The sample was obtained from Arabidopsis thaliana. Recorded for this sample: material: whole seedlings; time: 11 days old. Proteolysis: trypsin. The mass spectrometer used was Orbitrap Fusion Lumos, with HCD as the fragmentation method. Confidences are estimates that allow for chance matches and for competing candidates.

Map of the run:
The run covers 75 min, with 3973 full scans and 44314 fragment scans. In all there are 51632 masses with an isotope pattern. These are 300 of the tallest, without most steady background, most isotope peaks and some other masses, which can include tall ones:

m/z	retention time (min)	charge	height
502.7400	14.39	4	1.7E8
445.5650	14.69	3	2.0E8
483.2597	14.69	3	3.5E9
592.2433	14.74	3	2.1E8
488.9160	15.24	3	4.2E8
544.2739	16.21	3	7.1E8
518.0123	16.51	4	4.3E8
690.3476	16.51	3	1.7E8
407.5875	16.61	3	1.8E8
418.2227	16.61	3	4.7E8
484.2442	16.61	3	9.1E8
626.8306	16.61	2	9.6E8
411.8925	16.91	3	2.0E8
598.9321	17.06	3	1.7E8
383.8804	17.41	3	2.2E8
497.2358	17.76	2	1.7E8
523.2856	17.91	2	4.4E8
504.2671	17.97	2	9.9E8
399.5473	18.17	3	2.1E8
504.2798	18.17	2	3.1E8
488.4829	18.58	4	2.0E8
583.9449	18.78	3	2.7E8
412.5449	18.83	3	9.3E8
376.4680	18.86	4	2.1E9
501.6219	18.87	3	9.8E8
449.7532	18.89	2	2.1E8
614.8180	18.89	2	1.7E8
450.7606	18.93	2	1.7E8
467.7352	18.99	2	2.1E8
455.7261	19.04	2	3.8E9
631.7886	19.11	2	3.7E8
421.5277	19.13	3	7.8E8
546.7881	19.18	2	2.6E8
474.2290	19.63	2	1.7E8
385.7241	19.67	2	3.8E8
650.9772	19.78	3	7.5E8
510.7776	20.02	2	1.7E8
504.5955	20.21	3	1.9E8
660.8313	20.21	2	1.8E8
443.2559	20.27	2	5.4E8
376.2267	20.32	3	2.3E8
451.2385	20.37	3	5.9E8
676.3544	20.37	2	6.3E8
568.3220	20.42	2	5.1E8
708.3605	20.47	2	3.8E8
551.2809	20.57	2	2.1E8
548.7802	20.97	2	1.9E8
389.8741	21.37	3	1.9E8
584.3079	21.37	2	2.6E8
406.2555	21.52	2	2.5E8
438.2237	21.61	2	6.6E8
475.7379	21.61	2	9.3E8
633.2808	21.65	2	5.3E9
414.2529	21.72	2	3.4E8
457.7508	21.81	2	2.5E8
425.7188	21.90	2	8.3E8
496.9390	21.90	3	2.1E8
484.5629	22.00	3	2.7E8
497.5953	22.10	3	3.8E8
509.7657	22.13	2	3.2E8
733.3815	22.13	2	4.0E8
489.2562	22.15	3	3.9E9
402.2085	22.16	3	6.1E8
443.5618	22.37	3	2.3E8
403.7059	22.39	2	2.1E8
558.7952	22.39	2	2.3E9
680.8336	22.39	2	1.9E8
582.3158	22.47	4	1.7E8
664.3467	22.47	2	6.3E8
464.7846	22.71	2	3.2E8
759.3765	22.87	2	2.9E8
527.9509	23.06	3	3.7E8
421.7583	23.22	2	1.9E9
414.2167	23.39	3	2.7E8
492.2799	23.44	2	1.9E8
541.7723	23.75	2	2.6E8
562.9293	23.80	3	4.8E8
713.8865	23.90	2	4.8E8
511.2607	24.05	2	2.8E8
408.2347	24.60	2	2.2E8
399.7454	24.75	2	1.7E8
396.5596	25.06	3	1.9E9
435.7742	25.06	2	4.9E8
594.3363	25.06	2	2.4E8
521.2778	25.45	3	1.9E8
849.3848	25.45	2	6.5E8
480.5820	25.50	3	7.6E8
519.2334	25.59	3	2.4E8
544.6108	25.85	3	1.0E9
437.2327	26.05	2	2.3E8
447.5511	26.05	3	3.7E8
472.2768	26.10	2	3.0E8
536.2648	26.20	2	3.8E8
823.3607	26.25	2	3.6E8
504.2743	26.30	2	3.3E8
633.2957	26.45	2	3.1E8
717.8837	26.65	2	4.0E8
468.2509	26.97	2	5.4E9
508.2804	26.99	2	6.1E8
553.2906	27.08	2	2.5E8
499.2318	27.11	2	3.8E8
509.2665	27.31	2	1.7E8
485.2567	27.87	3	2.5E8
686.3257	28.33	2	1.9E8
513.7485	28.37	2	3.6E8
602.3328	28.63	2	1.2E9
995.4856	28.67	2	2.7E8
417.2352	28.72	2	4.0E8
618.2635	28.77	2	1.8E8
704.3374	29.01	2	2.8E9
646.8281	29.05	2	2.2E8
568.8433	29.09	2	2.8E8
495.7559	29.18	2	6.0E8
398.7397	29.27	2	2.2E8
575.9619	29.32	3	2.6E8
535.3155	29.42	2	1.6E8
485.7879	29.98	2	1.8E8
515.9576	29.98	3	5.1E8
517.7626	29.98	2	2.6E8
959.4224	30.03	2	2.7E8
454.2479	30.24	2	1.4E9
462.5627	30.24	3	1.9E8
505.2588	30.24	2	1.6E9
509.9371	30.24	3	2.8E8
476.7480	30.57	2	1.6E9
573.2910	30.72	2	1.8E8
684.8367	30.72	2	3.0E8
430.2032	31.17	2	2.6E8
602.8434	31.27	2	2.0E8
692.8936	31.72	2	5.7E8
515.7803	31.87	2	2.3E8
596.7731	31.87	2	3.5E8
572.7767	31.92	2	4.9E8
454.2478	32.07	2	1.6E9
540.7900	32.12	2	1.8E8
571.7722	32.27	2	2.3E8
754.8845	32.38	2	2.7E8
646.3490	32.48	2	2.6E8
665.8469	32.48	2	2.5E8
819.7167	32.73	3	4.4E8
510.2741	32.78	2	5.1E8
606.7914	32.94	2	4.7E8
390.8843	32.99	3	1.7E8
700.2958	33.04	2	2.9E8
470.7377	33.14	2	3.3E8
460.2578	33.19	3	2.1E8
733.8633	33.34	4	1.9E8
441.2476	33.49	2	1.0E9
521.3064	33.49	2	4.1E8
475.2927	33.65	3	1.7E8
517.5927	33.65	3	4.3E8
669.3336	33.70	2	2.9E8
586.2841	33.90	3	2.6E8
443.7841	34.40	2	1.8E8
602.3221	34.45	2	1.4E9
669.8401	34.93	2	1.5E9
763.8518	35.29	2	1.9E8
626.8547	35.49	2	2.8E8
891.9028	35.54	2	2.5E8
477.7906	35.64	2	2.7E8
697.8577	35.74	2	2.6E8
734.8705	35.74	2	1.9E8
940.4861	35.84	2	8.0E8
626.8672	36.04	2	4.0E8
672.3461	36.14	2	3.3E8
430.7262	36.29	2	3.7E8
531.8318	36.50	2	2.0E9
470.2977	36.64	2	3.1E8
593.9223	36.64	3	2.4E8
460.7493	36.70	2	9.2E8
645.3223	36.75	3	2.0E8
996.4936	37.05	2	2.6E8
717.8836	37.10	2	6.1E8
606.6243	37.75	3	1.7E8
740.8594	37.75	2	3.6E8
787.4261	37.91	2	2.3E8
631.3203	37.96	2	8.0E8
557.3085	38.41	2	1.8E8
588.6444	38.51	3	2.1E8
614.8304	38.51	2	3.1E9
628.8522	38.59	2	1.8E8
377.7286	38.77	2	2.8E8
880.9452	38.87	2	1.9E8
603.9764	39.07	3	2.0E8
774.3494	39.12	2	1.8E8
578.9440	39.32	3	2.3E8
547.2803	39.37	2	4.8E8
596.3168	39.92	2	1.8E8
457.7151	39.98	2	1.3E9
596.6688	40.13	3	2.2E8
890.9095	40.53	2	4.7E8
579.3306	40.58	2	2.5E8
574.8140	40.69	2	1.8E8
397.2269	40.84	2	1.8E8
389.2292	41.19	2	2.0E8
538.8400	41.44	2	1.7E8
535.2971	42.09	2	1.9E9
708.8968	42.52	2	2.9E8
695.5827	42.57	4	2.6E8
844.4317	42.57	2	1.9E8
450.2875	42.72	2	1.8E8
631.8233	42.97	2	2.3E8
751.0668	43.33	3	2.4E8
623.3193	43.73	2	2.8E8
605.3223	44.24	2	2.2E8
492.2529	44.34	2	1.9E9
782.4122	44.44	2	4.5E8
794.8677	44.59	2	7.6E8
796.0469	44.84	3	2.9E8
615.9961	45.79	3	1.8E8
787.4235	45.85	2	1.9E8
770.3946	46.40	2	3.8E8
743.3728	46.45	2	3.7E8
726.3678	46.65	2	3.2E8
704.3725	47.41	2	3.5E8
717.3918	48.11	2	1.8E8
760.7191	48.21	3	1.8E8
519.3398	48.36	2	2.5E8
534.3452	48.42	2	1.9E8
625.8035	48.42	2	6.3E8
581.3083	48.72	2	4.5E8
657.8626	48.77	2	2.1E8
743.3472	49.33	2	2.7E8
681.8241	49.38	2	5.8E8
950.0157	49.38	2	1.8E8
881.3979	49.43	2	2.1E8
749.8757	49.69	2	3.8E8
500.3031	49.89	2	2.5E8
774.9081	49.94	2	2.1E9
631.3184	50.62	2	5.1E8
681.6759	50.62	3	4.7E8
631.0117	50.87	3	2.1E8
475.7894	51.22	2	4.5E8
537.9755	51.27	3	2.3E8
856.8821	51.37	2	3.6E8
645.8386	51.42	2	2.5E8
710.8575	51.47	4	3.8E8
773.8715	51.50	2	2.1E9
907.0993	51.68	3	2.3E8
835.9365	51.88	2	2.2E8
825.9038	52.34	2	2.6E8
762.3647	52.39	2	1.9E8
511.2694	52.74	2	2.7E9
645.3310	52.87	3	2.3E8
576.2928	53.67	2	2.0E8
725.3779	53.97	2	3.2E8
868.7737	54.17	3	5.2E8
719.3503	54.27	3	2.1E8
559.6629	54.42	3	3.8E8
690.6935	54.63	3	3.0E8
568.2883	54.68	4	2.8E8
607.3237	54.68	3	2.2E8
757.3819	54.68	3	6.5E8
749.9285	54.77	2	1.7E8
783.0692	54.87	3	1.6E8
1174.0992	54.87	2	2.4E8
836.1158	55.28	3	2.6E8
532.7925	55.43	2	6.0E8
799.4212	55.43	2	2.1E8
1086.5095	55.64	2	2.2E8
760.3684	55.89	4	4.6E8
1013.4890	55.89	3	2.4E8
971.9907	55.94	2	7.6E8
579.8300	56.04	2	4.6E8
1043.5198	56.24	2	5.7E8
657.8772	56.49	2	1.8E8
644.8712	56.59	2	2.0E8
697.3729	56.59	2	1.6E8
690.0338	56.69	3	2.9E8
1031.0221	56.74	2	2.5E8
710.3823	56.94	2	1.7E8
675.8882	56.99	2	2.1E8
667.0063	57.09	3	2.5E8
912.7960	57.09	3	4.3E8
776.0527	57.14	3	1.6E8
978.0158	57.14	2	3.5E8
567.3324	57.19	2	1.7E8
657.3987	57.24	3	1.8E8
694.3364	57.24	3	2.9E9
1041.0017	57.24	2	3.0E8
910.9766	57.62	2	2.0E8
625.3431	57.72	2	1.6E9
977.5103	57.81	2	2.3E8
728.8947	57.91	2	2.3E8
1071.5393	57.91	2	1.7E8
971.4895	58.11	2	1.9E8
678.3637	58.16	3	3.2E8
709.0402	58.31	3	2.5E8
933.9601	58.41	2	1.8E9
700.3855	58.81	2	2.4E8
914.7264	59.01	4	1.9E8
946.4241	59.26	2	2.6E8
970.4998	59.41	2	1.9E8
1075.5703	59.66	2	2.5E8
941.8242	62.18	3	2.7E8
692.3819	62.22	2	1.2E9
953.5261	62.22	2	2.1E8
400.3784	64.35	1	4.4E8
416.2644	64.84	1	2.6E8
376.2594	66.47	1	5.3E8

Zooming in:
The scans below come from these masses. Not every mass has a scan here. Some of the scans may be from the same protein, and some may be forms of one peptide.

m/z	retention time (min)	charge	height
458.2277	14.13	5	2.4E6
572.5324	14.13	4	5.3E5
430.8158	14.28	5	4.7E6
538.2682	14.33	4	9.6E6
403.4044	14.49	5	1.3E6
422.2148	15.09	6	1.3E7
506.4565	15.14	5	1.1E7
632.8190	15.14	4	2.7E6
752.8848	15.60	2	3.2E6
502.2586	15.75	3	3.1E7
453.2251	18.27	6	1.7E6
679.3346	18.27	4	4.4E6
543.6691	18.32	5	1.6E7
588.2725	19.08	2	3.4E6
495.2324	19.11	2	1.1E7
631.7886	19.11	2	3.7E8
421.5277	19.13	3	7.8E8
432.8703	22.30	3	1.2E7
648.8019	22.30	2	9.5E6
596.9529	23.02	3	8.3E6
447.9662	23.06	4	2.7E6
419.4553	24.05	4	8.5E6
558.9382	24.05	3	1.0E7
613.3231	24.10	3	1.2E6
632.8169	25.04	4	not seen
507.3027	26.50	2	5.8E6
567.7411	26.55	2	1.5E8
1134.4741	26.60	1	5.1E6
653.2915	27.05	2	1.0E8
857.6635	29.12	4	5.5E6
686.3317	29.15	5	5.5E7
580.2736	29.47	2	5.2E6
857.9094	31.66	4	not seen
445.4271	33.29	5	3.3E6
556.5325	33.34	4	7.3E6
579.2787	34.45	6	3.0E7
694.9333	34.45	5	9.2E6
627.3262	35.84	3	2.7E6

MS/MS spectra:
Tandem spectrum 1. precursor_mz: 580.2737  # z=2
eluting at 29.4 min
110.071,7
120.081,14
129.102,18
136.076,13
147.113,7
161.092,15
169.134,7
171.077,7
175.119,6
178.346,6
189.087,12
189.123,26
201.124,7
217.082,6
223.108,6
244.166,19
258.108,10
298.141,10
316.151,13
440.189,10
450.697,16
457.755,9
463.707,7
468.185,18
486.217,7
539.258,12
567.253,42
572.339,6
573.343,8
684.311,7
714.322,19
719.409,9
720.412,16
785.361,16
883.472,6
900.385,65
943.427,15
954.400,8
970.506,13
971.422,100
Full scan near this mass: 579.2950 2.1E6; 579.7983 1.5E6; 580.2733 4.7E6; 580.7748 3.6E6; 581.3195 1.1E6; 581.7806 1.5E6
Putative peptide: SENHVFADAIG (0.99)
Protein: AT4G23670 protein (At4g23670, Q9SUR0)
Ion assignments: 971.42 is b9, 900.39 is b8, 567.25 is b5, 189.12 is y2, 714.32 is b6, 468.19 is b4, 450.70 is b8(2+), 785.36 is b7, 943.43 is a9, 120.08 is immonium F, 189.09 is a2, 539.26 is a5, 440.19 is a4, 258.11 is int(ADA), 954.40 is b9-17, 486.22 is b9(2+), 110.07 is immonium H, 217.08 is b2

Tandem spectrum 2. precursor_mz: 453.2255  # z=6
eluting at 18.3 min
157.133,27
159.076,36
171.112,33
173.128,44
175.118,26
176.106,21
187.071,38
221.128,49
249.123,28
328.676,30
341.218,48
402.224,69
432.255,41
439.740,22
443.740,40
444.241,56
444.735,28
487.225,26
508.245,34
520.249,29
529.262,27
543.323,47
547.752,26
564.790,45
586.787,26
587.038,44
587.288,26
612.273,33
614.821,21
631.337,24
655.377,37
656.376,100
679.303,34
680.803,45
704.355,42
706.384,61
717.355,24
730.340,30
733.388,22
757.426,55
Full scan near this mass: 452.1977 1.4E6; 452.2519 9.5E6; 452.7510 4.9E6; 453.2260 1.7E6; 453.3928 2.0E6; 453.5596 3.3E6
Putative peptide: ADAIGHHIQNVVVHEGEHDSHGSIR (0.90)
Protein: AT4G23670 protein (At4g23670, Q9SUR0)
Ion assignments: 680.80 is y12(2+), 432.26 is y4, 187.07 is b2, 159.08 is a2, 612.27 is y11(2+), 730.34 is y13(2+), 328.68 is y6(2+), 520.25 is y14(3+), 529.26 is b10(2+), 547.75 is y10(2+), 175.12 is y1, 487.23 is y13(3+), 717.36 is y19(3+)

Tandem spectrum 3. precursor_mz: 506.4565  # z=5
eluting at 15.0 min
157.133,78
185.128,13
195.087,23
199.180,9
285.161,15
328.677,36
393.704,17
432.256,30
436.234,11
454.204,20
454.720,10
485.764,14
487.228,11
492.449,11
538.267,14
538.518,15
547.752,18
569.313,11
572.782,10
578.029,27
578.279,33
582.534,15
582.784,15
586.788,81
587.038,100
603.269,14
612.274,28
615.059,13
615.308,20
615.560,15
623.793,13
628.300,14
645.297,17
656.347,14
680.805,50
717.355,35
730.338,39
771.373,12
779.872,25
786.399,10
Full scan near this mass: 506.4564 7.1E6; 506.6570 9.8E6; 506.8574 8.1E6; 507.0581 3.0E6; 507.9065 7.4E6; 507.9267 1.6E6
Relative to scan 2, this peptide measures about 186.06 Da lighter. Shared peaks include scan 2's y4, y6(2+), y10(2+), y11(2+), y12(2+), y13(2+), y13(3+) and y19(3+). Moved by the same mass, divided by the ion's charge: scan 2's b10(2+) to 436.23 (b8(2+) here).
Putative peptide: AIGHHIQNVVVHEGEHDSHGSIR (0.99)
Protein: AT4G23670 protein (At4g23670, Q9SUR0)
Ion assignments: 157.13 is a2, 680.81 is y12(2+), 730.34 is y13(2+), 328.68 is y6(2+), 717.36 is y19(3+), 432.26 is y4, 612.27 is y11(2+), 779.87 is y14(2+), 195.09 is int(GH), 454.20 is y12(3+), 547.75 is y10(2+), 285.16 is y5(2+), 656.35 is y6, 603.27 is y11-18(2+), 485.76 is b9(2+), 185.13 is b2, 771.37 is y7, 436.23 is b8(2+), 487.23 is y13(3+), 569.31 is y5, 454.72 is y8(2+)

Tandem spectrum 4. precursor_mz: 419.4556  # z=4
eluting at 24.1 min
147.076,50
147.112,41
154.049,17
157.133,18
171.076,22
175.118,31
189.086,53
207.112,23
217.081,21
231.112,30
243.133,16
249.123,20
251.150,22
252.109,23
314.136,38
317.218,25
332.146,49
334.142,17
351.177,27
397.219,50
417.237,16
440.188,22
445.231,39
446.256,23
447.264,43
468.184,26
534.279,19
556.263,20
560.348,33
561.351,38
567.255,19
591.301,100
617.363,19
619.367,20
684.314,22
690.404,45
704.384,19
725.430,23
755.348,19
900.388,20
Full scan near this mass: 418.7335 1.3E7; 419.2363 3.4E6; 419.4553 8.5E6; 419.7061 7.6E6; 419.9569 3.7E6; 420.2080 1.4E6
Against scan 1, this peptide measures about 515.26 Da heavier. Shared peaks include that scan's b2, b4, b5 and b8. Moved by the same mass: scan 1's y2 to 704.38 (y6 here).
Putative peptide: SENHVFADAIGHHIQ (0.99)
Protein: AT4G23670 protein (At4g23670, Q9SUR0)
Ion assignments: 591.30 is y5, 189.09 is a2, 147.08 is y1, 397.22 is y3, 332.15 is int(GHH), 445.23 is int(IGHH), 351.18 is int(NHV), 468.18 is b4, 440.19 is a4, 217.08 is b2, 900.39 is b8, 567.26 is b5, 704.38 is y6, 534.28 is y4, 334.14 is int(FAD), 243.13 is y2-17

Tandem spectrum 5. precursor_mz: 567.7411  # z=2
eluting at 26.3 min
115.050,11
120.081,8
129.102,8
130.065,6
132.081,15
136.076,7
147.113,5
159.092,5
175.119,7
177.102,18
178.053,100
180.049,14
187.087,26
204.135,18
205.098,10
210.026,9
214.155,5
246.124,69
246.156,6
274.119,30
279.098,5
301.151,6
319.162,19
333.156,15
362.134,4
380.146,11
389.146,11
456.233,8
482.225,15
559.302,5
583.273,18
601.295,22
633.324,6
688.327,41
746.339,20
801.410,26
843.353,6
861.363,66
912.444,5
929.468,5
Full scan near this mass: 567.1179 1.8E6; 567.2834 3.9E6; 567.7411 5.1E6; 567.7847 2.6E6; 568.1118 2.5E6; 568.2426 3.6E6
Putative peptide: SWDYTYDGK (0.99)
Protein: AT4G23670 protein (At4g23670, Q9SUR0)
Ion assignments: 246.12 is a2, 861.36 is y7, 274.12 is b2, 746.34 is y6, 319.16 is y3, 583.27 is y5, 204.14 is y2, 482.23 is y4, 380.15 is int(DYT), 389.15 is b3, 129.10 is y1-18, 136.08 is immonium Y, 301.15 is y3-18, 843.35 is y7-18, 147.11 is y1, 159.09 is immonium W, 279.10 is int(DY), 362.13 is int(DYT-18)

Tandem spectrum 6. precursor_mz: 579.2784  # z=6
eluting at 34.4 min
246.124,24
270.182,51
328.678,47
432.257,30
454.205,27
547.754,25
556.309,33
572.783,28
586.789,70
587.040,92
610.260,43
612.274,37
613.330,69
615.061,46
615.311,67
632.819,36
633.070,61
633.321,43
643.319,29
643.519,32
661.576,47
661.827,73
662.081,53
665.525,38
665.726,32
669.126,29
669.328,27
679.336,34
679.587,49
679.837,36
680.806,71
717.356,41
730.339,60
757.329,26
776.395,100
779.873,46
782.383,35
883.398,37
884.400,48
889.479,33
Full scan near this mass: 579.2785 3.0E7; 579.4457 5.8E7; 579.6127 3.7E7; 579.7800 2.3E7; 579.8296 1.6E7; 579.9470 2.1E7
Putative peptide: (+43.01)-SENHVFADAIGHHIQNVVVHEGEHDSHGSIR (0.30)
Protein: AT4G23670 protein (At4g23670, Q9SUR0), if the peptide is right
Ion assignments: 680.81 is y12(2+), 730.34 is y13(2+), 328.68 is y6(2+), 779.87 is y14(2+), 610.26 is b5, 717.36 is y19(3+), 612.27 is y11(2+), 432.26 is y4, 454.21 is y12(3+), 757.33 is b6, 547.75 is y10(2+)

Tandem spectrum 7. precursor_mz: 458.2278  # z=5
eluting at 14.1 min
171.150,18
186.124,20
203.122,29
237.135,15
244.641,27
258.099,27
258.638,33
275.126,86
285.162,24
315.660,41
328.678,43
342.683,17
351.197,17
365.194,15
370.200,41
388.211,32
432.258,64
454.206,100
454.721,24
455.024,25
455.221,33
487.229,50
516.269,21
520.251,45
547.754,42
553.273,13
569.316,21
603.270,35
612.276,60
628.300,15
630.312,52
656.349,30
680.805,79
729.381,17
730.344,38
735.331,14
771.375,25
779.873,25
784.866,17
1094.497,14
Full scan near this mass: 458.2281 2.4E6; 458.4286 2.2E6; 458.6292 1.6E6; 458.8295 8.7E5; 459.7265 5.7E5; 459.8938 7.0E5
Compared with scan 3, this peptide measures about 241.14 Da lighter. Shared peaks include that scan's y8(2+), y10(2+), y11(2+), y12(2+), y12(3+), y13(2+), y13(3+) and y14(2+). Moved by the same mass, divided by the ion's charge: scan 3's b8(2+) to 315.66 (b5(2+) here), b9(2+) to 365.19 (b6(2+) here).
Putative peptide: HHIQNVVVHEGEHDSHGSIR (0.99)
Protein: AT4G23670 protein (At4g23670, Q9SUR0)
Ion assignments: 454.21 is y12(3+), 275.13 is b2, 680.81 is y12(2+), 432.26 is y4, 612.28 is y11(2+), 630.31 is b5, 487.23 is y13(3+), 520.25 is y14(3+), 328.68 is y6(2+), 547.75 is y10(2+), 315.66 is b5(2+), 370.20 is b3-18, 730.34 is y13(2+), 603.27 is y11-18(2+), 258.64 is b4(2+), 388.21 is b3, 656.35 is y6, 779.87 is y14(2+), 771.38 is y7, 285.16 is y5(2+), 454.72 is y8(2+), 516.27 is b4, 569.32 is y5, 729.38 is b6, 237.14 is int(VH), 365.19 is b6(2+), 1094.50 is y10, 553.27 is y15(3+)

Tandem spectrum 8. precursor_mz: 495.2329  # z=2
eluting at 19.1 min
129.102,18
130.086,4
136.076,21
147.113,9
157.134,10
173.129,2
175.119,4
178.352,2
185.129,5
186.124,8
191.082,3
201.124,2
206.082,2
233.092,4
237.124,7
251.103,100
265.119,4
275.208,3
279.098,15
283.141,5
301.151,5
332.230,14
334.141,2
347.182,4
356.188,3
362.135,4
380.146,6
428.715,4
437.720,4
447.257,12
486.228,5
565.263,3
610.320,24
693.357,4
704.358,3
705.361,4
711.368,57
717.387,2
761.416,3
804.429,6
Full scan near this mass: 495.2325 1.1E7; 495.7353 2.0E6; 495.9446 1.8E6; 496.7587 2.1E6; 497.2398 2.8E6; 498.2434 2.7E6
Putative peptide: DYTYDGKK (0.99)
Protein: AT4G23670 protein (At4g23670, Q9SUR0)
Ion assignments: 251.10 is a2, 711.37 is y6, 610.32 is y5, 136.08 is immonium Y, 129.10 is y1-18, 279.10 is b2, 332.23 is y3, 447.26 is y4, 147.11 is y1, 186.12 is int(GK), 237.12 is int(YT-28), 380.15 is b3, 486.23 is precursor-18(2+), 301.15 is int(DGK), 693.36 is y6-18, 130.09 is y1-17, 347.18 is y6-18(2+), 265.12 is int(YT), 362.14 is b3-18, 428.72 is y7-18(2+), 437.72 is y7(2+), 356.19 is y6(2+), 275.21 is y2

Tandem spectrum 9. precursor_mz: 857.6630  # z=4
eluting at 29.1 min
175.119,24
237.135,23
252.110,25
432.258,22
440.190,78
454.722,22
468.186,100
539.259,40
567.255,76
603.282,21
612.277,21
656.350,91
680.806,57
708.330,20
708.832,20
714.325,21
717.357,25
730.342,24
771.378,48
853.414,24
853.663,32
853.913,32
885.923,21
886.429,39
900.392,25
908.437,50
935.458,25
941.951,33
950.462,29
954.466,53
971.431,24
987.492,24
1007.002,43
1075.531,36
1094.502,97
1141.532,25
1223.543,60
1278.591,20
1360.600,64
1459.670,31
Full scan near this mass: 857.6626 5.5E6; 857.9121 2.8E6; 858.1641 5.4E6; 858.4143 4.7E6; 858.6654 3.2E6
Against scan 2, this peptide measures about 713.31 Da heavier. Shared peaks include scan 2's y1, y4, y11(2+), y12(2+), y13(2+) and y19(3+). Moved by the same mass, divided by the ion's charge: scan 2's b2 to 900.39 (b8 here), b10(2+) to 885.92 (b16(2+) here).
Putative peptide: SENHVFADAIGHHIQNVVVHEGEHDSHGSIR (0.99)
Protein: AT4G23670 protein (At4g23670, Q9SUR0)
Ion assignments: 468.19 is b4, 1094.50 is y10, 656.35 is y6, 440.19 is a4, 567.26 is b5, 1360.60 is y12, 1223.54 is y11, 680.81 is y12(2+), 954.47 is y26(3+), 908.44 is y8, 771.38 is y7, 1007.00 is y18(2+), 539.26 is a5, 886.43 is y16(2+), 1075.53 is y19(2+), 941.95 is y17-17(2+), 853.91 is precursor-17(4+) M+2, 853.66 is precursor-17(4+) M+1, 1459.67 is y13, 950.46 is y17(2+), 717.36 is y19(3+), 252.11 is int(NH), 900.39 is b8, 1141.53 is b11, 935.46 is b17(2+), 971.43 is b9, 730.34 is y13(2+), 853.41 is precursor-17(4+), 175.12 is y1, 987.49 is y27(3+), 237.14 is int(HV), 454.72 is y8(2+), 432.26 is y4, 885.92 is b16(2+), 612.28 is y11(2+), 714.33 is b6, 708.83 is b13(2+) M+1, 1278.59 is b12, 708.33 is b13(2+)

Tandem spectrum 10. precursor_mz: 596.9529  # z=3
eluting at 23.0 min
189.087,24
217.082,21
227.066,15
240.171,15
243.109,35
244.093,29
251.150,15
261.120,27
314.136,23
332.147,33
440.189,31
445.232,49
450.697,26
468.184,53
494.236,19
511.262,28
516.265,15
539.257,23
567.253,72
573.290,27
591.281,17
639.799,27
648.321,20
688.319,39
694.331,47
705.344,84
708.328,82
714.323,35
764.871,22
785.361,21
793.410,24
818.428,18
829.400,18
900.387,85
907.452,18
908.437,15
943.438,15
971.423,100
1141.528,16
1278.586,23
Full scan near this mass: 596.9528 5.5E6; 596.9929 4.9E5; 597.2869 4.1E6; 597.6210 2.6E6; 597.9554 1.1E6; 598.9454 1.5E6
Compared with scan 4, the neutral mass is about 114.04 Da heavier. The peaks in common include that scan's b2, b4, b5 and b8. Shifted by that mass: that scan's y1 to 261.12 (y2 here), y3 to 511.26 (y4 here), y4 to 648.32 (y5 here), y5 to 705.34 (y6 here), y6 to 818.43 (y7 here).
Putative peptide: SENHVFADAIGHHIQN (0.99)
Protein: AT4G23670 protein (At4g23670, Q9SUR0)
Ion assignments: 971.42 is b9, 900.39 is b8, 705.34 is y6, 708.33 is b13(2+), 567.25 is b5, 468.18 is b4, 445.23 is y8(2+), 688.32 is y6-17, 243.11 is y2-18, 714.32 is b6, 332.15 is int(GHH), 440.19 is a4, 244.09 is y2-17, 511.26 is y4, 639.80 is b12(2+), 261.12 is y2, 450.70 is b8(2+), 189.09 is a2, 1278.59 is b12, 539.26 is a5, 764.87 is b14(2+), 785.36 is b7, 217.08 is b2, 648.32 is y5, 494.24 is y4-17, 818.43 is y7, 591.28 is precursor-17(3+), 1141.53 is b11, 516.27 is int(HHIQ), 251.15 is int(HI)

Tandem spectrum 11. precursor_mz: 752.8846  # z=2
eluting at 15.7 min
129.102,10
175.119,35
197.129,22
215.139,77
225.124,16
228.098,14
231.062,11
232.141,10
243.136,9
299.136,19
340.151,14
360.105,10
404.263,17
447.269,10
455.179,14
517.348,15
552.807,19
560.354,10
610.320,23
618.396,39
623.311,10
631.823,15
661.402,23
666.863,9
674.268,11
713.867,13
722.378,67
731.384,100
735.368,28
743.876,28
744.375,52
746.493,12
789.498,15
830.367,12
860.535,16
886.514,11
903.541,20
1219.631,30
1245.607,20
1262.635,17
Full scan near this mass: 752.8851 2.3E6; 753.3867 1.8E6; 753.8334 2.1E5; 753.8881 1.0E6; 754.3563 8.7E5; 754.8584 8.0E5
Putative peptide: EIDDENK(+43.01)TLTKR (0.45); EIDDENKTLTK(+43.01)R (0.45)
Too few site-determining ions to place the modification firmly.
Protein: AT4G23670 protein (At4g23670, Q9SUR0)
Ion assignments (best match): 215.14 is a2, 744.38 is precursor-17(2+), 618.40 is y5, 175.12 is y1, 743.88 is precursor-18(2+), 1245.61 is y10-17, 903.54 is y7, 1262.64 is y10, 404.26 is y3, 225.12 is b2-18, 789.50 is y6, 631.82 is y10(2+), 517.35 is y4, 340.15 is b3-18, 455.18 is b4-18, 886.51 is y7-17, 231.06 is int(DD), 623.31 is y10-17(2+), 360.11 is int(DDE), 243.14 is b2

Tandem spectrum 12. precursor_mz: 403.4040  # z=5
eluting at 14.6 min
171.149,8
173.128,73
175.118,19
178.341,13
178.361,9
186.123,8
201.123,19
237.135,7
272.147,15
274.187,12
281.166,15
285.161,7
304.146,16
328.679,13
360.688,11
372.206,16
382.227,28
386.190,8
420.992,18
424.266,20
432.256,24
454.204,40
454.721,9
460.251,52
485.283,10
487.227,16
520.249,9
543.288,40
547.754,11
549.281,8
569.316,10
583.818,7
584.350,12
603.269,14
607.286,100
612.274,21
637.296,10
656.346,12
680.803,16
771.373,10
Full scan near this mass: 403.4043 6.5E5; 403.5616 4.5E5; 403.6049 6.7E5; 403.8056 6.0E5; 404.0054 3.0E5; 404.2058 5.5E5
Relative to scan 7, this peptide measures about 274.12 Da lighter. The peaks in common include scan 7's y7, y8(2+), y10(2+), y11(2+), y12(2+), y12(3+), y13(3+) and y14(3+).
Putative peptide: IQNVVVHEGEHDSHGSIR (0.99)
Protein: AT4G23670 protein (At4g23670, Q9SUR0)
Ion assignments: 460.25 is b8(2+), 454.20 is y12(3+), 432.26 is y4, 612.27 is y11(2+), 175.12 is y1, 487.23 is y13(3+), 680.80 is y12(2+), 603.27 is y11-18(2+), 328.68 is y6(2+), 656.35 is y6, 547.75 is y10(2+), 771.37 is y7, 569.32 is y5, 520.25 is y14(3+), 454.72 is y8(2+), 386.19 is y7(2+), 285.16 is y5(2+)

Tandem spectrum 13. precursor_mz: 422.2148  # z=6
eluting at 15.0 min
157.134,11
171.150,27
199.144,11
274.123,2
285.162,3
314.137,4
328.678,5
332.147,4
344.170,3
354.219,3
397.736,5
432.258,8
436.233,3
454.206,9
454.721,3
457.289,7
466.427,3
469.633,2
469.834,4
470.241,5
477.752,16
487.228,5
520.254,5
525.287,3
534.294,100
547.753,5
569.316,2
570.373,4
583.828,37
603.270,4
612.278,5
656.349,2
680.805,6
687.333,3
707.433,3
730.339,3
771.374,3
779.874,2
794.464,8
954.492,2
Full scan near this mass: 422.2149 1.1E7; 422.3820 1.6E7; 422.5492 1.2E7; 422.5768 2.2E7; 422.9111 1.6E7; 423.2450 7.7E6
The same neutral mass as scan 3, at another charge and at about the same time. Shared peaks include that scan's y8(2+), y10(2+), y11(2+), y12(2+), y12(3+), y13(2+), y13(3+) and y14(2+).
Putative peptide: AIGHHIQNVVVHEGEHDSHGSIR (0.99)
Protein: AT4G23670 protein (At4g23670, Q9SUR0)
Ion assignments: 157.13 is a2, 454.21 is y12(3+), 432.26 is y4, 680.81 is y12(2+), 328.68 is y6(2+), 547.75 is y10(2+), 612.28 is y11(2+), 487.23 is y13(3+), 520.25 is y14(3+), 603.27 is y11-18(2+), 332.15 is int(GHH), 730.34 is y13(2+), 436.23 is b8(2+), 285.16 is y5(2+), 454.72 is y8(2+), 771.37 is y7, 779.87 is y14(2+), 569.32 is y5, 656.35 is y6

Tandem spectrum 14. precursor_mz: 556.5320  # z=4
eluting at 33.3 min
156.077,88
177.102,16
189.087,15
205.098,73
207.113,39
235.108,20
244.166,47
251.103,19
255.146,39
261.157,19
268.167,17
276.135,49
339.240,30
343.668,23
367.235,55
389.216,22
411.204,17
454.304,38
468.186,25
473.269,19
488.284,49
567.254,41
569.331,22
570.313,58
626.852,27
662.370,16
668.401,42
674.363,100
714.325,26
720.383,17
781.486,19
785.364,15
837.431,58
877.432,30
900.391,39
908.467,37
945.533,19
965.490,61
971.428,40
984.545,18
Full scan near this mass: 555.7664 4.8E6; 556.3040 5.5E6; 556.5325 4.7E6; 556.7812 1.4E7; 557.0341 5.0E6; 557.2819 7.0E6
Relative to scan 10, this peptide measures about 434.26 Da heavier. Recurring here: that scan's b4, b5, b6, b7, b8 and b9. Shifted by that mass, divided by the ion's charge: that scan's y4 to 945.53 (y8 here), y8(2+) to 662.37 (y12(2+) here).
Putative peptide: SENHVFADAIGHHIQNVVVH (0.99)
Protein: AT4G23670 protein (At4g23670, Q9SUR0)
Ion assignments: 156.08 is y1, 570.31 is y10(2+), 567.25 is b5, 971.43 is b9, 255.15 is y2, 900.39 is b8, 626.85 is y11(2+), 714.33 is b6, 468.19 is b4, 945.53 is y8, 473.27 is y8(2+), 662.37 is y12(2+), 189.09 is a2, 785.36 is b7

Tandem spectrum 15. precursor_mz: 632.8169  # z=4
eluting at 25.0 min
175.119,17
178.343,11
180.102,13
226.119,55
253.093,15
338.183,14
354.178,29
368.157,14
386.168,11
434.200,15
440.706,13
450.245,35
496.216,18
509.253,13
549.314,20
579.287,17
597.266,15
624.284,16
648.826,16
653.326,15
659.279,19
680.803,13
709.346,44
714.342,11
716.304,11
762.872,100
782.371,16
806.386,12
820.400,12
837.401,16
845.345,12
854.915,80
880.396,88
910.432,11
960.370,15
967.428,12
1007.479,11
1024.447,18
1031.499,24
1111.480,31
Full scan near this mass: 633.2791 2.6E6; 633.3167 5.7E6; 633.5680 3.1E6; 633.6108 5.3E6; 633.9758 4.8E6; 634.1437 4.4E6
Putative peptide: AIGHHIQNVVVHEGEHDSHGSIR (0.35)
Protein: AT4G23670 protein (At4g23670, Q9SUR0), if the peptide is right
Ion assignments: 175.12 is y1, 680.80 is y12(2+), 820.40 is y15-18(2+)

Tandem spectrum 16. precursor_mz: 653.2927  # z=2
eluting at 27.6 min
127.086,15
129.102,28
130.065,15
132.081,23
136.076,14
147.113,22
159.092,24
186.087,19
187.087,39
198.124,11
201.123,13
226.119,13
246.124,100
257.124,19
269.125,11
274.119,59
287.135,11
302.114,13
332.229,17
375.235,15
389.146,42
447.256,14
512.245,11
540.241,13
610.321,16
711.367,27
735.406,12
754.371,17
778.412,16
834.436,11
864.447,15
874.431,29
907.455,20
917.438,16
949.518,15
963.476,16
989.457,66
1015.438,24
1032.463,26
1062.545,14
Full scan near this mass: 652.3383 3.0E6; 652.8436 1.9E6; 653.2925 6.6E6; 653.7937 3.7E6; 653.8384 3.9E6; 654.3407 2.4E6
Putative peptide: unidentified

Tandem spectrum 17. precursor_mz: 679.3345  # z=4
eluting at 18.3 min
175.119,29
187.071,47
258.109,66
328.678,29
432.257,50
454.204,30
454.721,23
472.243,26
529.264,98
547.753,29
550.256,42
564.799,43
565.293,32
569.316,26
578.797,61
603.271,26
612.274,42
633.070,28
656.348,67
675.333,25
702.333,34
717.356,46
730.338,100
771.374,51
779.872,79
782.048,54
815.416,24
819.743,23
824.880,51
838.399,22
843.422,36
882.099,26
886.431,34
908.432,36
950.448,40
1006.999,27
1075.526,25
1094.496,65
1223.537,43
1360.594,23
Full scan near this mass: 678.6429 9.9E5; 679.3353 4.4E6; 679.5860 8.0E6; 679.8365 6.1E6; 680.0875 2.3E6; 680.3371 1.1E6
The same neutral mass as scan 2, in a different charge state and at about the same time. Shared peaks include that scan's b10(2+), y1, y4, y6(2+), y10(2+), y11(2+), y13(2+) and y19(3+).
Putative peptide: ADAIGHHIQNVVVHEGEHDSHGSIR (0.99)
Protein: AT4G23670 protein (At4g23670, Q9SUR0)
Ion assignments: 730.34 is y13(2+), 529.26 is b10(2+), 779.87 is y14(2+), 656.35 is y6, 258.11 is b3, 1094.50 is y10, 578.80 is b11(2+), 782.05 is y21(3+), 771.37 is y7, 432.26 is y4, 187.07 is b2, 717.36 is y19(3+), 1223.54 is y11, 612.27 is y11(2+), 908.43 is y8, 843.42 is y23(3+), 886.43 is y16(2+), 702.33 is b7, 454.20 is y12(3+), 328.68 is y6(2+), 547.75 is y10(2+), 175.12 is y1, 1007.00 is y18(2+), 569.32 is y5, 603.27 is y11-18(2+), 472.24 is b9(2+), 1075.53 is y19(2+), 815.42 is b8, 454.72 is y8(2+), 819.74 is y22(3+), 1360.59 is y12

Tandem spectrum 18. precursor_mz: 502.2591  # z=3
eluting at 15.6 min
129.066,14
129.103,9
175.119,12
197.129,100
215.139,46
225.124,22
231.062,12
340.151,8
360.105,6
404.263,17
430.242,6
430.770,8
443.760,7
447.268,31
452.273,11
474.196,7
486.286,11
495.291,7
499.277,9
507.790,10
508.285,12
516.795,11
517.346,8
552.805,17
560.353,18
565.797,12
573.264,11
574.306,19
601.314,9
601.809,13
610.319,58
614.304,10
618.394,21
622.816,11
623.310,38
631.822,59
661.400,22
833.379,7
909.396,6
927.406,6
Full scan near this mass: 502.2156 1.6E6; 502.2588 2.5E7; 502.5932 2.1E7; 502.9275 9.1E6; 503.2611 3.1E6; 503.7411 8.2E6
Putative peptide: EIDDENKTLTK(+43.01)R (0.85)
Protein: AT4G23670 protein (At4g23670, Q9SUR0)
Ion assignments: 631.82 is y10(2+), 215.14 is a2, 623.31 is y10-17(2+), 447.27 is y3, 225.12 is b2-18, 661.40 is y5, 574.31 is y9(2+), 560.35 is y4, 565.80 is y9-17(2+), 231.06 is int(DD), 175.12 is y1, 508.29 is y8-17(2+), 516.80 is y8(2+), 622.82 is y10-18(2+), 452.27 is y7(2+), 507.79 is y8-18(2+), 340.15 is b3-18, 443.76 is y7-17(2+), 360.11 is int(DDE), 430.24 is y3-17, 927.41 is b8-18

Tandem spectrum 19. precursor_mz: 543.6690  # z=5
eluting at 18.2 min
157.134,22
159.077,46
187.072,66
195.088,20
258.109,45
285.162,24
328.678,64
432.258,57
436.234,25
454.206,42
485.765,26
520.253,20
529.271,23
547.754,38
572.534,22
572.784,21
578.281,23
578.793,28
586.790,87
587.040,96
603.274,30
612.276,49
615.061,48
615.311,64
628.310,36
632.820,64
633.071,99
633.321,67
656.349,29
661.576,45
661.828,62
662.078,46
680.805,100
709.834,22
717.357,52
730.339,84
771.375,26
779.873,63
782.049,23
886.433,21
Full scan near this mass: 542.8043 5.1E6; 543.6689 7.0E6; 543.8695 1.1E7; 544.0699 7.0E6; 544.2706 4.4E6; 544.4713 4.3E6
Same neutral mass as scan 17, in a different charge state and at about the same time. Shared peaks include that scan's y10(2+), y11(2+), y12(3+), y13(2+), y14(2+), y16(2+), y19(3+) and y21(3+).
Putative peptide: ADAIGHHIQNVVVHEGEHDSHGSIR (0.99)
Protein: AT4G23670 protein (At4g23670, Q9SUR0)
Ion assignments: 680.81 is y12(2+), 730.34 is y13(2+), 187.07 is b2, 328.68 is y6(2+), 779.87 is y14(2+), 432.26 is y4, 717.36 is y19(3+), 612.28 is y11(2+), 159.08 is a2, 258.11 is b3, 454.21 is y12(3+), 547.75 is y10(2+), 603.27 is y11-18(2+), 656.35 is y6, 578.79 is b11(2+), 771.38 is y7, 285.16 is y5(2+), 782.05 is y21(3+), 886.43 is y16(2+), 520.25 is y14(3+), 195.09 is int(GH)

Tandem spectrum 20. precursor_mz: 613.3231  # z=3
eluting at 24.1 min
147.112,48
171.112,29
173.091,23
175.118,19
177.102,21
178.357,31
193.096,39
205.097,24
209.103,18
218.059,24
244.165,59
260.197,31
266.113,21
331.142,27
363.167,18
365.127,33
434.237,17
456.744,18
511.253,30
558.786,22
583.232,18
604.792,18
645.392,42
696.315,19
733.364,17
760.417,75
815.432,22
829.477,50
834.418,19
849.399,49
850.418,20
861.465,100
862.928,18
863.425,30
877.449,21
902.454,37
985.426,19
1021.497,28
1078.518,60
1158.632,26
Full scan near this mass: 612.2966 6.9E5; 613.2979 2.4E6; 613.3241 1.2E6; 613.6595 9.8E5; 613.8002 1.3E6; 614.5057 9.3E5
Putative peptide: ATSGTYVTEVPLKGSAEK (0.60)
Protein: AT4G23670 protein (At4g23670, Q9SUR0), if the peptide is right
Ion assignments: 829.48 is y8, 147.11 is y1, 1158.63 is y11, 173.09 is b2, 209.10 is y4-17(2+)

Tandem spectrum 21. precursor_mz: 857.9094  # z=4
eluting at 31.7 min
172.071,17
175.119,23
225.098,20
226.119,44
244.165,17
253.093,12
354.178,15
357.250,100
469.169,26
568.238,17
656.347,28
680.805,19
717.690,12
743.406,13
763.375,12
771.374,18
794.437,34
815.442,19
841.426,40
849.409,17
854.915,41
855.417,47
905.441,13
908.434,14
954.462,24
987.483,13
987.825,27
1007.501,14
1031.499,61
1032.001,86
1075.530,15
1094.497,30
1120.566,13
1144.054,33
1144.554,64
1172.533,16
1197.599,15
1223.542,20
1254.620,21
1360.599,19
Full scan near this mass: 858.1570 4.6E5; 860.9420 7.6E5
Against scan 9, this peptide measures about 0.99 Da heavier. The peaks in common include scan 9's y8, y10, y11, y12, y12(2+), y19(2+), y26(3+) and y27(3+). Moved by the same mass: that scan's b4 to 469.17, b5 to 568.24.
Putative peptide: SEN(+0.98)HVFADAIGHHIQNVVVHEGEHDSHGSIR (0.85)
Protein: AT4G23670 protein (At4g23670, Q9SUR0)
Ion assignments: 1144.55 is y20(2+) M+1, 1144.05 is y20(2+), 1094.50 is y10, 656.35 is y6, 987.83 is y27(3+) M+1, 469.17 is b4, 954.46 is y26(3+), 175.12 is y1, 1223.54 is y11, 680.81 is y12(2+), 1360.60 is y12, 771.37 is y7, 568.24 is b5, 1075.53 is y19(2+), 908.43 is y8, 987.48 is y27(3+), 905.44 is y25(3+)

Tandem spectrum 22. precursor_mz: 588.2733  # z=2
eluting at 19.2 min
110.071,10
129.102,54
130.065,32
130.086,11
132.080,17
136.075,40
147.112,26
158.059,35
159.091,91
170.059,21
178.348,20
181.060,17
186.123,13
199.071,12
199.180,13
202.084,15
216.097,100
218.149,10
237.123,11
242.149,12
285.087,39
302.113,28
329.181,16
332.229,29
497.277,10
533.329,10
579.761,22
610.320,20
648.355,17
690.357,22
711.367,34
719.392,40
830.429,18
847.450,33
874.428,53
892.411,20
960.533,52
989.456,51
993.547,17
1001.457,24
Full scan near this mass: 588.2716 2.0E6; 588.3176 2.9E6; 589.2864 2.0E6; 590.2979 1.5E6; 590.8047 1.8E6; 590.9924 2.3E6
Relative to scan 8, this peptide measures about 186.08 Da heavier. The two peak together, so the shorter may have broken off the longer in the ion source. Recurring here: scan 8's y1, y3, y5 and y6.
Putative peptide: WDYTYDGKK (0.99)
Protein: AT4G23670 protein (At4g23670, Q9SUR0)
Ion assignments: 159.09 is immonium W, 129.10 is y1-18, 874.43 is y7, 989.46 is y8, 136.08 is immonium Y, 711.37 is y6, 332.23 is y3, 302.11 is b2, 147.11 is y1, 579.76 is precursor-17(2+), 610.32 is y5, 130.09 is y1-17

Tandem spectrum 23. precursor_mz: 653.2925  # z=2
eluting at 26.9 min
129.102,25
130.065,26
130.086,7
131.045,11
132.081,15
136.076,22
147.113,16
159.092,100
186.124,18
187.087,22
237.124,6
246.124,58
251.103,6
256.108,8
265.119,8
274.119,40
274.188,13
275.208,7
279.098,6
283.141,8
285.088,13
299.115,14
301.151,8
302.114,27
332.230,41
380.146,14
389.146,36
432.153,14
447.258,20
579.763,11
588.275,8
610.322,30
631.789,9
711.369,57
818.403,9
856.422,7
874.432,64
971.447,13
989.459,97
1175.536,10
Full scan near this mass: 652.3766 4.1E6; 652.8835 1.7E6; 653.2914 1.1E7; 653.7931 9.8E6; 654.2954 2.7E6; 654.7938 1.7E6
Relative to scan 22, the neutral mass is about 130.04 Da heavier. Recurring here: that scan's y1, y3, y5, y6, y7 and y8. Shifted by that mass: that scan's b2 to 432.15 (b3 here).
Putative peptide: (+43.01)-SWDYTYDGKK (0.90)
Protein: AT4G23670 protein (At4g23670, Q9SUR0)
Ion assignments: 159.09 is immonium W, 989.46 is y8, 874.43 is y7, 711.37 is y6, 332.23 is y3, 274.12 is int(WD-28), 610.32 is y5, 302.11 is int(WD), 129.10 is y1-18, 136.08 is immonium Y, 447.26 is y4, 186.12 is int(GK), 147.11 is y1, 432.15 is b3, 380.15 is int(DYT), 299.12 is b2-18, 971.45 is y8-18, 131.05 is b1, 579.76 is y9-17(2+), 1175.54 is y9, 301.15 is int(DGK), 265.12 is int(YT), 588.28 is y9(2+), 130.09 is y1-17, 275.21 is y2, 856.42 is y7-18, 237.12 is int(YT-28), 251.10 is int(DY-28), 279.10 is int(DY)

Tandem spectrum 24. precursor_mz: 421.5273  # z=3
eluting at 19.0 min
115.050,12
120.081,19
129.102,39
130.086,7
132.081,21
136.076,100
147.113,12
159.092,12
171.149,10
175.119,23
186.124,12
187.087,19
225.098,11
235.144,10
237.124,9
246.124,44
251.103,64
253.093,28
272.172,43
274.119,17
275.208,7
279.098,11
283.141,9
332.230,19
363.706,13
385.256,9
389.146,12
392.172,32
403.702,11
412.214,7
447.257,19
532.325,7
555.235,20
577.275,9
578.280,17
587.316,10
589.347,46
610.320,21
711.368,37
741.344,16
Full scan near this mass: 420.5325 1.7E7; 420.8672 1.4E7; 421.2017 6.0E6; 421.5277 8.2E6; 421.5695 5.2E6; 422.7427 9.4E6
Compared with scan 23, this peptide measures about 43.01 Da lighter. Shared peaks include that scan's y1, y2, y3, y4, y5 and y6. Shifted by that mass: scan 23's b3 to 389.15.
Putative peptide: SWDYTYDGKK (0.99)
Protein: AT4G23670 protein (At4g23670, Q9SUR0)
Ion assignments: 136.08 is immonium Y, 246.12 is a2, 129.10 is y1-18, 711.37 is y6, 610.32 is y5, 447.26 is y4, 332.23 is y3, 274.12 is b2, 147.11 is y1, 159.09 is immonium W, 389.15 is b3, 275.21 is y2, 130.09 is y1-17

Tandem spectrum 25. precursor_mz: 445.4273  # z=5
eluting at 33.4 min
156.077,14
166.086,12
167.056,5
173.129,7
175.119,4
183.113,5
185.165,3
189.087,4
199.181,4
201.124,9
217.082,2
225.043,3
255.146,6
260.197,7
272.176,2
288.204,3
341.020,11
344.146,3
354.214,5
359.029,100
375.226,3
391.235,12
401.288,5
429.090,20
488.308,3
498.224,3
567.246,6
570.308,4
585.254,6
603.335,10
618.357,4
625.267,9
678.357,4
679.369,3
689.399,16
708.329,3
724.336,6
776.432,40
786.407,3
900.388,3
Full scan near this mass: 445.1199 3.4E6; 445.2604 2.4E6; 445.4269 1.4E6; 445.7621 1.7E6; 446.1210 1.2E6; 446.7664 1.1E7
Same neutral mass as scan 14, in a different charge state and at about the same time. The peaks in common include scan 14's b8, y1, y2 and y10(2+).
Putative peptide: SENHVFADAIGHHIQNVVVH (0.90)
Protein: AT4G23670 protein (At4g23670, Q9SUR0)
Ion assignments: 156.08 is y1, 255.15 is y2, 354.21 is y3, 570.31 is y10(2+), 678.36 is y6-17, 189.09 is a2, 708.33 is b13(2+), 900.39 is b8, 217.08 is b2

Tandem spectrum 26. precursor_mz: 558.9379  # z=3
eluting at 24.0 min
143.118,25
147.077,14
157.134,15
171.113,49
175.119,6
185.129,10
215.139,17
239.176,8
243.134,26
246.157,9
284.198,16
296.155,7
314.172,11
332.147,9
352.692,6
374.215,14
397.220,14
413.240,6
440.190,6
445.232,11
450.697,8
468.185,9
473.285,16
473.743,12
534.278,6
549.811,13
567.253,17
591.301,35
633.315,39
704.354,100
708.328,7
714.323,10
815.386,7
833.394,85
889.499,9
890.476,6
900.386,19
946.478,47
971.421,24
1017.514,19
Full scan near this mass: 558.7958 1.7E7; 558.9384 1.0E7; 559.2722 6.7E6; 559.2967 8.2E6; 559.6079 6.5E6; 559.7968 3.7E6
Same neutral mass as scan 4, at another charge and at about the same time. Recurring here: scan 4's b4, b5, b8, y1, y3, y4 and y5.
Putative peptide: SENHVFADAIGHHIQ (0.99)
Protein: AT4G23670 protein (At4g23670, Q9SUR0)
Ion assignments: 591.30 is y5, 243.13 is y2-17, 971.42 is b9, 900.39 is b8, 567.25 is b5, 147.08 is y1, 397.22 is y3, 445.23 is int(IGHH), 714.32 is b6, 332.15 is int(GHH), 468.19 is b4, 450.70 is b8(2+), 708.33 is b13(2+), 296.16 is y5(2+), 352.69 is y6(2+), 534.28 is y4, 440.19 is a4

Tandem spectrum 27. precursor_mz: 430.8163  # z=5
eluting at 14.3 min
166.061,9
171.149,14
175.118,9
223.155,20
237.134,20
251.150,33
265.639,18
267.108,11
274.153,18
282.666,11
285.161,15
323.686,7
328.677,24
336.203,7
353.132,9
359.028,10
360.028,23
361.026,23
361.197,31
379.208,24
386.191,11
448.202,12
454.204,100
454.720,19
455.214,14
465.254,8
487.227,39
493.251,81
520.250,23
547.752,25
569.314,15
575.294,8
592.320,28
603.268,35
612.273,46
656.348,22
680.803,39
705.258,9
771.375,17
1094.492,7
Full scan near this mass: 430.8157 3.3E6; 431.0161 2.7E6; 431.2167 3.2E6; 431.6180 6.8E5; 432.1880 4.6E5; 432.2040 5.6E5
Compared with scan 7, the neutral mass is about 137.06 Da lighter. Shared peaks include that scan's y8(2+), y10, y10(2+), y11(2+), y12(2+), y12(3+), y13(3+) and y14(3+). Moved by the same mass: scan 7's b3 to 251.15 (b2 here), b4 to 379.21 (b3 here), b5 to 493.25 (b4 here), b6 to 592.32 (b5 here).
Putative peptide: HIQNVVVHEGEHDSHGSIR (0.99)
Protein: AT4G23670 protein (At4g23670, Q9SUR0)
Ion assignments: 454.20 is y12(3+), 493.25 is b4, 612.27 is y11(2+), 487.23 is y13(3+), 680.80 is y12(2+), 603.27 is y11-18(2+), 251.15 is b2, 361.20 is b3-18, 592.32 is b5, 547.75 is y10(2+), 379.21 is b3, 328.68 is y6(2+), 520.25 is y14(3+), 656.35 is y6, 223.16 is a2, 237.13 is int(VH), 454.72 is y8(2+), 771.38 is y7, 569.31 is y5, 285.16 is y5(2+), 267.11 is int(HE), 386.19 is y7(2+), 175.12 is y1, 575.29 is b5-17, 465.25 is a4, 336.20 is int(VVH), 1094.49 is y10

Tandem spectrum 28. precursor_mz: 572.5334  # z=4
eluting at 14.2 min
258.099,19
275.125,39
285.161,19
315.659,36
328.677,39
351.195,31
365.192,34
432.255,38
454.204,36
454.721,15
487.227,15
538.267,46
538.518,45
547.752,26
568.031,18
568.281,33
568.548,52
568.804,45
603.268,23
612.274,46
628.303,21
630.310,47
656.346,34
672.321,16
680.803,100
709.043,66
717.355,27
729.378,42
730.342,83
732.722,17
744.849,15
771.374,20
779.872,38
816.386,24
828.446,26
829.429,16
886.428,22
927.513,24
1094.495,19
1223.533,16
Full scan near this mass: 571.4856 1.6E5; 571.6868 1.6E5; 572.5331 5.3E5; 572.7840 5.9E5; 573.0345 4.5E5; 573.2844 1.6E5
Same neutral mass as scan 7, at another charge and at about the same time. Shared peaks include scan 7's y10, y10(2+), y11(2+), y12(2+), y12(3+), y13(2+), y13(3+) and y14(2+).
Putative peptide: HHIQNVVVHEGEHDSHGSIR (0.99)
Protein: AT4G23670 protein (At4g23670, Q9SUR0)
Ion assignments: 680.80 is y12(2+), 730.34 is y13(2+), 630.31 is b5, 612.27 is y11(2+), 538.27 is y19(4+), 538.52 is y19(4+) M+1, 729.38 is b6, 275.13 is b2, 328.68 is y6(2+), 432.26 is y4, 779.87 is y14(2+), 315.66 is b5(2+), 454.20 is y12(3+), 365.19 is b6(2+), 656.35 is y6, 568.28 is precursor-17(4+), 717.36 is y19(3+), 828.45 is b7, 547.75 is y10(2+), 816.39 is b14(2+), 927.51 is b8, 603.27 is y11-18(2+), 886.43 is y16(2+), 771.37 is y7, 1094.50 is y10, 285.16 is y5(2+), 568.03 is precursor-18(4+), 1223.53 is y11, 487.23 is y13(3+), 454.72 is y8(2+)

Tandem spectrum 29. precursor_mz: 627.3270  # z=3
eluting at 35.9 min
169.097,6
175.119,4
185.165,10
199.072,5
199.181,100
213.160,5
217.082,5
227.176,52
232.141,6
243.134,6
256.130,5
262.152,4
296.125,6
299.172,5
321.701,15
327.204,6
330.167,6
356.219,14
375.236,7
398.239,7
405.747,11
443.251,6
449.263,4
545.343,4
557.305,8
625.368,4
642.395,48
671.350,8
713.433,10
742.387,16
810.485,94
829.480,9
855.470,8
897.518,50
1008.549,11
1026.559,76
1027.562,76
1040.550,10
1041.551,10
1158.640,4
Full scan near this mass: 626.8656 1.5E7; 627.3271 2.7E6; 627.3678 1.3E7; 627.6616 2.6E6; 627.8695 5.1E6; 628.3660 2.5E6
Putative peptide: (+42.01)-ATSGTYVTEVPLKGSAEK (0.60)
Protein: AT4G23670 protein (At4g23670, Q9SUR0), if the peptide is right
Ion assignments: 1041.55 is y10-17 M+1, 1040.55 is y10-17, 829.48 is y8, 330.17 is y3-17, 1158.64 is y11
Likely interfering peptide: LIESPAPGIISR [z=2] - 175.12 is y1, 227.18 is b2, 262.15 is y2, 356.22 is b3, 375.24 is y3, 443.25 is b4, 545.34 is y5, 642.40 is y6, 713.43 is y7, 810.49 is y8, 897.52 is y9, 1026.56 is y10

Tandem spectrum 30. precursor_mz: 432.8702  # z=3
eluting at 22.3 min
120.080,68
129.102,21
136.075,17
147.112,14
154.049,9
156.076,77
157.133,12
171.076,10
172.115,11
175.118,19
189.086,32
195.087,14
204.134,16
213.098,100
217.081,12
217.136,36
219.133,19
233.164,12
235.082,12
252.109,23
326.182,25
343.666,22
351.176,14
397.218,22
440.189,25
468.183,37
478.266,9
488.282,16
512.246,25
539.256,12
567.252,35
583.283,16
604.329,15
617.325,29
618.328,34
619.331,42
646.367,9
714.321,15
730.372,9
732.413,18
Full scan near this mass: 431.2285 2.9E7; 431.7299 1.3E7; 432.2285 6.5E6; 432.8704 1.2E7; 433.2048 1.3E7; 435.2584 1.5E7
Against scan 1, this peptide measures about 137.06 Da heavier. Shared peaks include scan 1's b2, b4, b5 and b6. Shifted by that mass: that scan's y2 to 326.18 (y3 here).
Putative peptide: SENHVFADAIGH (0.99)
Protein: AT4G23670 protein (At4g23670, Q9SUR0)
Ion assignments: 213.10 is y2, 156.08 is y1, 120.08 is immonium F, 468.18 is b4, 567.25 is b5, 189.09 is a2, 440.19 is a4, 326.18 is y3, 512.25 is y5, 252.11 is int(NH), 397.22 is y4, 583.28 is y6, 714.32 is b6, 195.09 is y2-18, 351.18 is int(NHV), 539.26 is a5, 217.08 is b2

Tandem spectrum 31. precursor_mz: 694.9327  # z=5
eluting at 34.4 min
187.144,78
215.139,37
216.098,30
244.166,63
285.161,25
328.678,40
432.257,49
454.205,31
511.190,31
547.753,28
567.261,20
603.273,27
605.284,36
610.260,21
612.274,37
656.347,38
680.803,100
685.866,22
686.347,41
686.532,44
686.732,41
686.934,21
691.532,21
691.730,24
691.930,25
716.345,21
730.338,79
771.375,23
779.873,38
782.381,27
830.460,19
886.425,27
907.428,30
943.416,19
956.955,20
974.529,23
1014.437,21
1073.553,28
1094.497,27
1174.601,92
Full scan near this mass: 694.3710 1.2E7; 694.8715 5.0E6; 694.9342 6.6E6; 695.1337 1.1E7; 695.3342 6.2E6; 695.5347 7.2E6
Putative peptide: (+43.01)-SENHVFADAIGHHIQNVVVHEGEHDSHGSIR (0.30)
Protein: AT4G23670 protein (At4g23670, Q9SUR0), if the peptide is right
Ion assignments: 680.80 is y12(2+), 730.34 is y13(2+), 432.26 is y4, 328.68 is y6(2+), 779.87 is y14(2+), 656.35 is y6, 612.27 is y11(2+), 605.28 is b16(3+), 454.21 is y12(3+), 511.19 is b4, 907.43 is b16(2+), 547.75 is y10(2+), 603.27 is y11-18(2+), 1094.50 is y10, 886.43 is y16(2+), 285.16 is y5(2+), 691.93 is precursor-17(5+) M+2, 691.73 is precursor-17(5+) M+1, 771.38 is y7, 691.53 is precursor-17(5+), 1014.44 is b9, 610.26 is b5, 956.96 is b17(2+)

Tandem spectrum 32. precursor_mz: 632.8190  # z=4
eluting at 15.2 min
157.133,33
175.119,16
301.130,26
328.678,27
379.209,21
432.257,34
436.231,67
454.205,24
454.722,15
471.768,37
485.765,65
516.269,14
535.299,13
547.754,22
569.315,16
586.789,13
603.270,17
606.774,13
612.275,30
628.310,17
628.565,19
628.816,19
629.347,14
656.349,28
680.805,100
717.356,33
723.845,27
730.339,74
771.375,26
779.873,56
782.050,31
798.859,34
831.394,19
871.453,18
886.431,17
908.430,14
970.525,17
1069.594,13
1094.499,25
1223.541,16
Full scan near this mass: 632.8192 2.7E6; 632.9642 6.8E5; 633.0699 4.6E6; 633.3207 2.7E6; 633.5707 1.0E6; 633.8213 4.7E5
The same neutral mass as scan 3, in a different charge state and at about the same time. The peaks in common include scan 3's y8(2+), y10(2+), y11(2+), y12(2+), y12(3+), y13(2+), y14(2+) and y19(3+).
Putative peptide: AIGHHIQNVVVHEGEHDSHGSIR (0.99)
Protein: AT4G23670 protein (At4g23670, Q9SUR0)
Ion assignments: 680.81 is y12(2+), 730.34 is y13(2+), 436.23 is b8(2+), 485.77 is b9(2+), 779.87 is y14(2+), 432.26 is y4, 717.36 is y19(3+), 157.13 is a2, 782.05 is y21(3+), 612.28 is y11(2+), 656.35 is y6, 328.68 is y6(2+), 771.38 is y7, 1094.50 is y10, 454.21 is y12(3+), 547.75 is y10(2+), 379.21 is b4, 628.57 is precursor-17(4+), 628.82 is precursor-17(4+) M+1, 871.45 is b8, 970.53 is b9, 886.43 is y16(2+), 603.27 is y11-18(2+), 1223.54 is y11, 175.12 is y1, 569.32 is y5, 454.72 is y8(2+), 516.27 is b5, 629.35 is b6, 908.43 is y8, 1069.59 is b10, 586.79 is y21(4+), 535.30 is b10(2+)

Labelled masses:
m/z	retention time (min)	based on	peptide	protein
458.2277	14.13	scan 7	HHIQNVVVHEGEHDSHGSIR	AT4G23670 protein (Q9SUR0)
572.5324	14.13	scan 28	HHIQNVVVHEGEHDSHGSIR	AT4G23670 protein (Q9SUR0)
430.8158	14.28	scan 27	HIQNVVVHEGEHDSHGSIR	AT4G23670 protein (Q9SUR0)
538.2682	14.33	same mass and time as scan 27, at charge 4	HIQNVVVHEGEHDSHGSIR	AT4G23670 protein (Q9SUR0)
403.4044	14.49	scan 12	IQNVVVHEGEHDSHGSIR	AT4G23670 protein (Q9SUR0)
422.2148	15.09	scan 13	AIGHHIQNVVVHEGEHDSHGSIR	AT4G23670 protein (Q9SUR0)
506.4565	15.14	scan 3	AIGHHIQNVVVHEGEHDSHGSIR	AT4G23670 protein (Q9SUR0)
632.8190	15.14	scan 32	AIGHHIQNVVVHEGEHDSHGSIR	AT4G23670 protein (Q9SUR0)
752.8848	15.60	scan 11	EIDDENK(+43.01)TLTKR (site uncertain)	AT4G23670 protein (Q9SUR0)
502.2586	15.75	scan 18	EIDDENKTLTK(+43.01)R	AT4G23670 protein (Q9SUR0)
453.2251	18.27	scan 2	ADAIGHHIQNVVVHEGEHDSHGSIR	AT4G23670 protein (Q9SUR0)
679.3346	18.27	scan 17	ADAIGHHIQNVVVHEGEHDSHGSIR	AT4G23670 protein (Q9SUR0)
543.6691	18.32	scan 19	ADAIGHHIQNVVVHEGEHDSHGSIR	AT4G23670 protein (Q9SUR0)
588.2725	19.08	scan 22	WDYTYDGKK	AT4G23670 protein (Q9SUR0)
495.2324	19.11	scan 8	DYTYDGKK	AT4G23670 protein (Q9SUR0)
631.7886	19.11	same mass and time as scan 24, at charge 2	SWDYTYDGKK	AT4G23670 protein (Q9SUR0)
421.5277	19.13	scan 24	SWDYTYDGKK	AT4G23670 protein (Q9SUR0)
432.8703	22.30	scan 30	SENHVFADAIGH	AT4G23670 protein (Q9SUR0)
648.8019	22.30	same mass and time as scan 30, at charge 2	SENHVFADAIGH	AT4G23670 protein (Q9SUR0)
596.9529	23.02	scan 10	SENHVFADAIGHHIQN	AT4G23670 protein (Q9SUR0)
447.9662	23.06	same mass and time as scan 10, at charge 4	SENHVFADAIGHHIQN	AT4G23670 protein (Q9SUR0)
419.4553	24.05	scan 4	SENHVFADAIGHHIQ	AT4G23670 protein (Q9SUR0)
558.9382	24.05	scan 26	SENHVFADAIGHHIQ	AT4G23670 protein (Q9SUR0)
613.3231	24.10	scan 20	ATSGTYVTEVPLKGSAEK (uncertain)	AT4G23670 protein (Q9SUR0), if the peptide is right
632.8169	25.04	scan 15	AIGHHIQNVVVHEGEHDSHGSIR (only a guess)	AT4G23670 protein (Q9SUR0), if the peptide is right
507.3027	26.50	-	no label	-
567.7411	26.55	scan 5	SWDYTYDGK	AT4G23670 protein (Q9SUR0)
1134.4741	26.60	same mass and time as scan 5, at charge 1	SWDYTYDGK	AT4G23670 protein (Q9SUR0)
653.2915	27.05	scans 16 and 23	(+43.01)-SWDYTYDGKK	AT4G23670 protein (Q9SUR0)
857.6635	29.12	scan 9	SENHVFADAIGHHIQNVVVHEGEHDSHGSIR	AT4G23670 protein (Q9SUR0)
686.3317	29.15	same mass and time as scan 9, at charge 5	SENHVFADAIGHHIQNVVVHEGEHDSHGSIR	AT4G23670 protein (Q9SUR0)
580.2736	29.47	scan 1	SENHVFADAIG	AT4G23670 protein (Q9SUR0)
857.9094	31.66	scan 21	SEN(+0.98)HVFADAIGHHIQNVVVHEGEHDSHGSIR	AT4G23670 protein (Q9SUR0)
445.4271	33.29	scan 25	SENHVFADAIGHHIQNVVVH	AT4G23670 protein (Q9SUR0)
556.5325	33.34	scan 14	SENHVFADAIGHHIQNVVVH	AT4G23670 protein (Q9SUR0)
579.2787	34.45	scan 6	(+43.01)-SENHVFADAIGHHIQNVVVHEGEHDSHGSIR (only a guess)	AT4G23670 protein (Q9SUR0), if the peptide is right
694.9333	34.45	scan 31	(+43.01)-SENHVFADAIGHHIQNVVVHEGEHDSHGSIR (only a guess)	AT4G23670 protein (Q9SUR0), if the peptide is right
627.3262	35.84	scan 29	(+42.01)-ATSGTYVTEVPLKGSAEK (uncertain)	AT4G23670 protein (Q9SUR0), if the peptide is right

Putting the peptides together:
- Scans 1, 2, 3, 4, 5, 7, 8, 9, 10, 11, 12, 13, 14, 17, 18, 19, 21, 22, 23, 24, 25, 26, 27, 28, 30 and 32: 16 peptides of AT4G23670 protein (At4g23670, Q9SUR0). These scans cover residues 26-66 and 74-85 of its 151 residues. Scans 6, 15, 20, 29 and 31 may belong here too.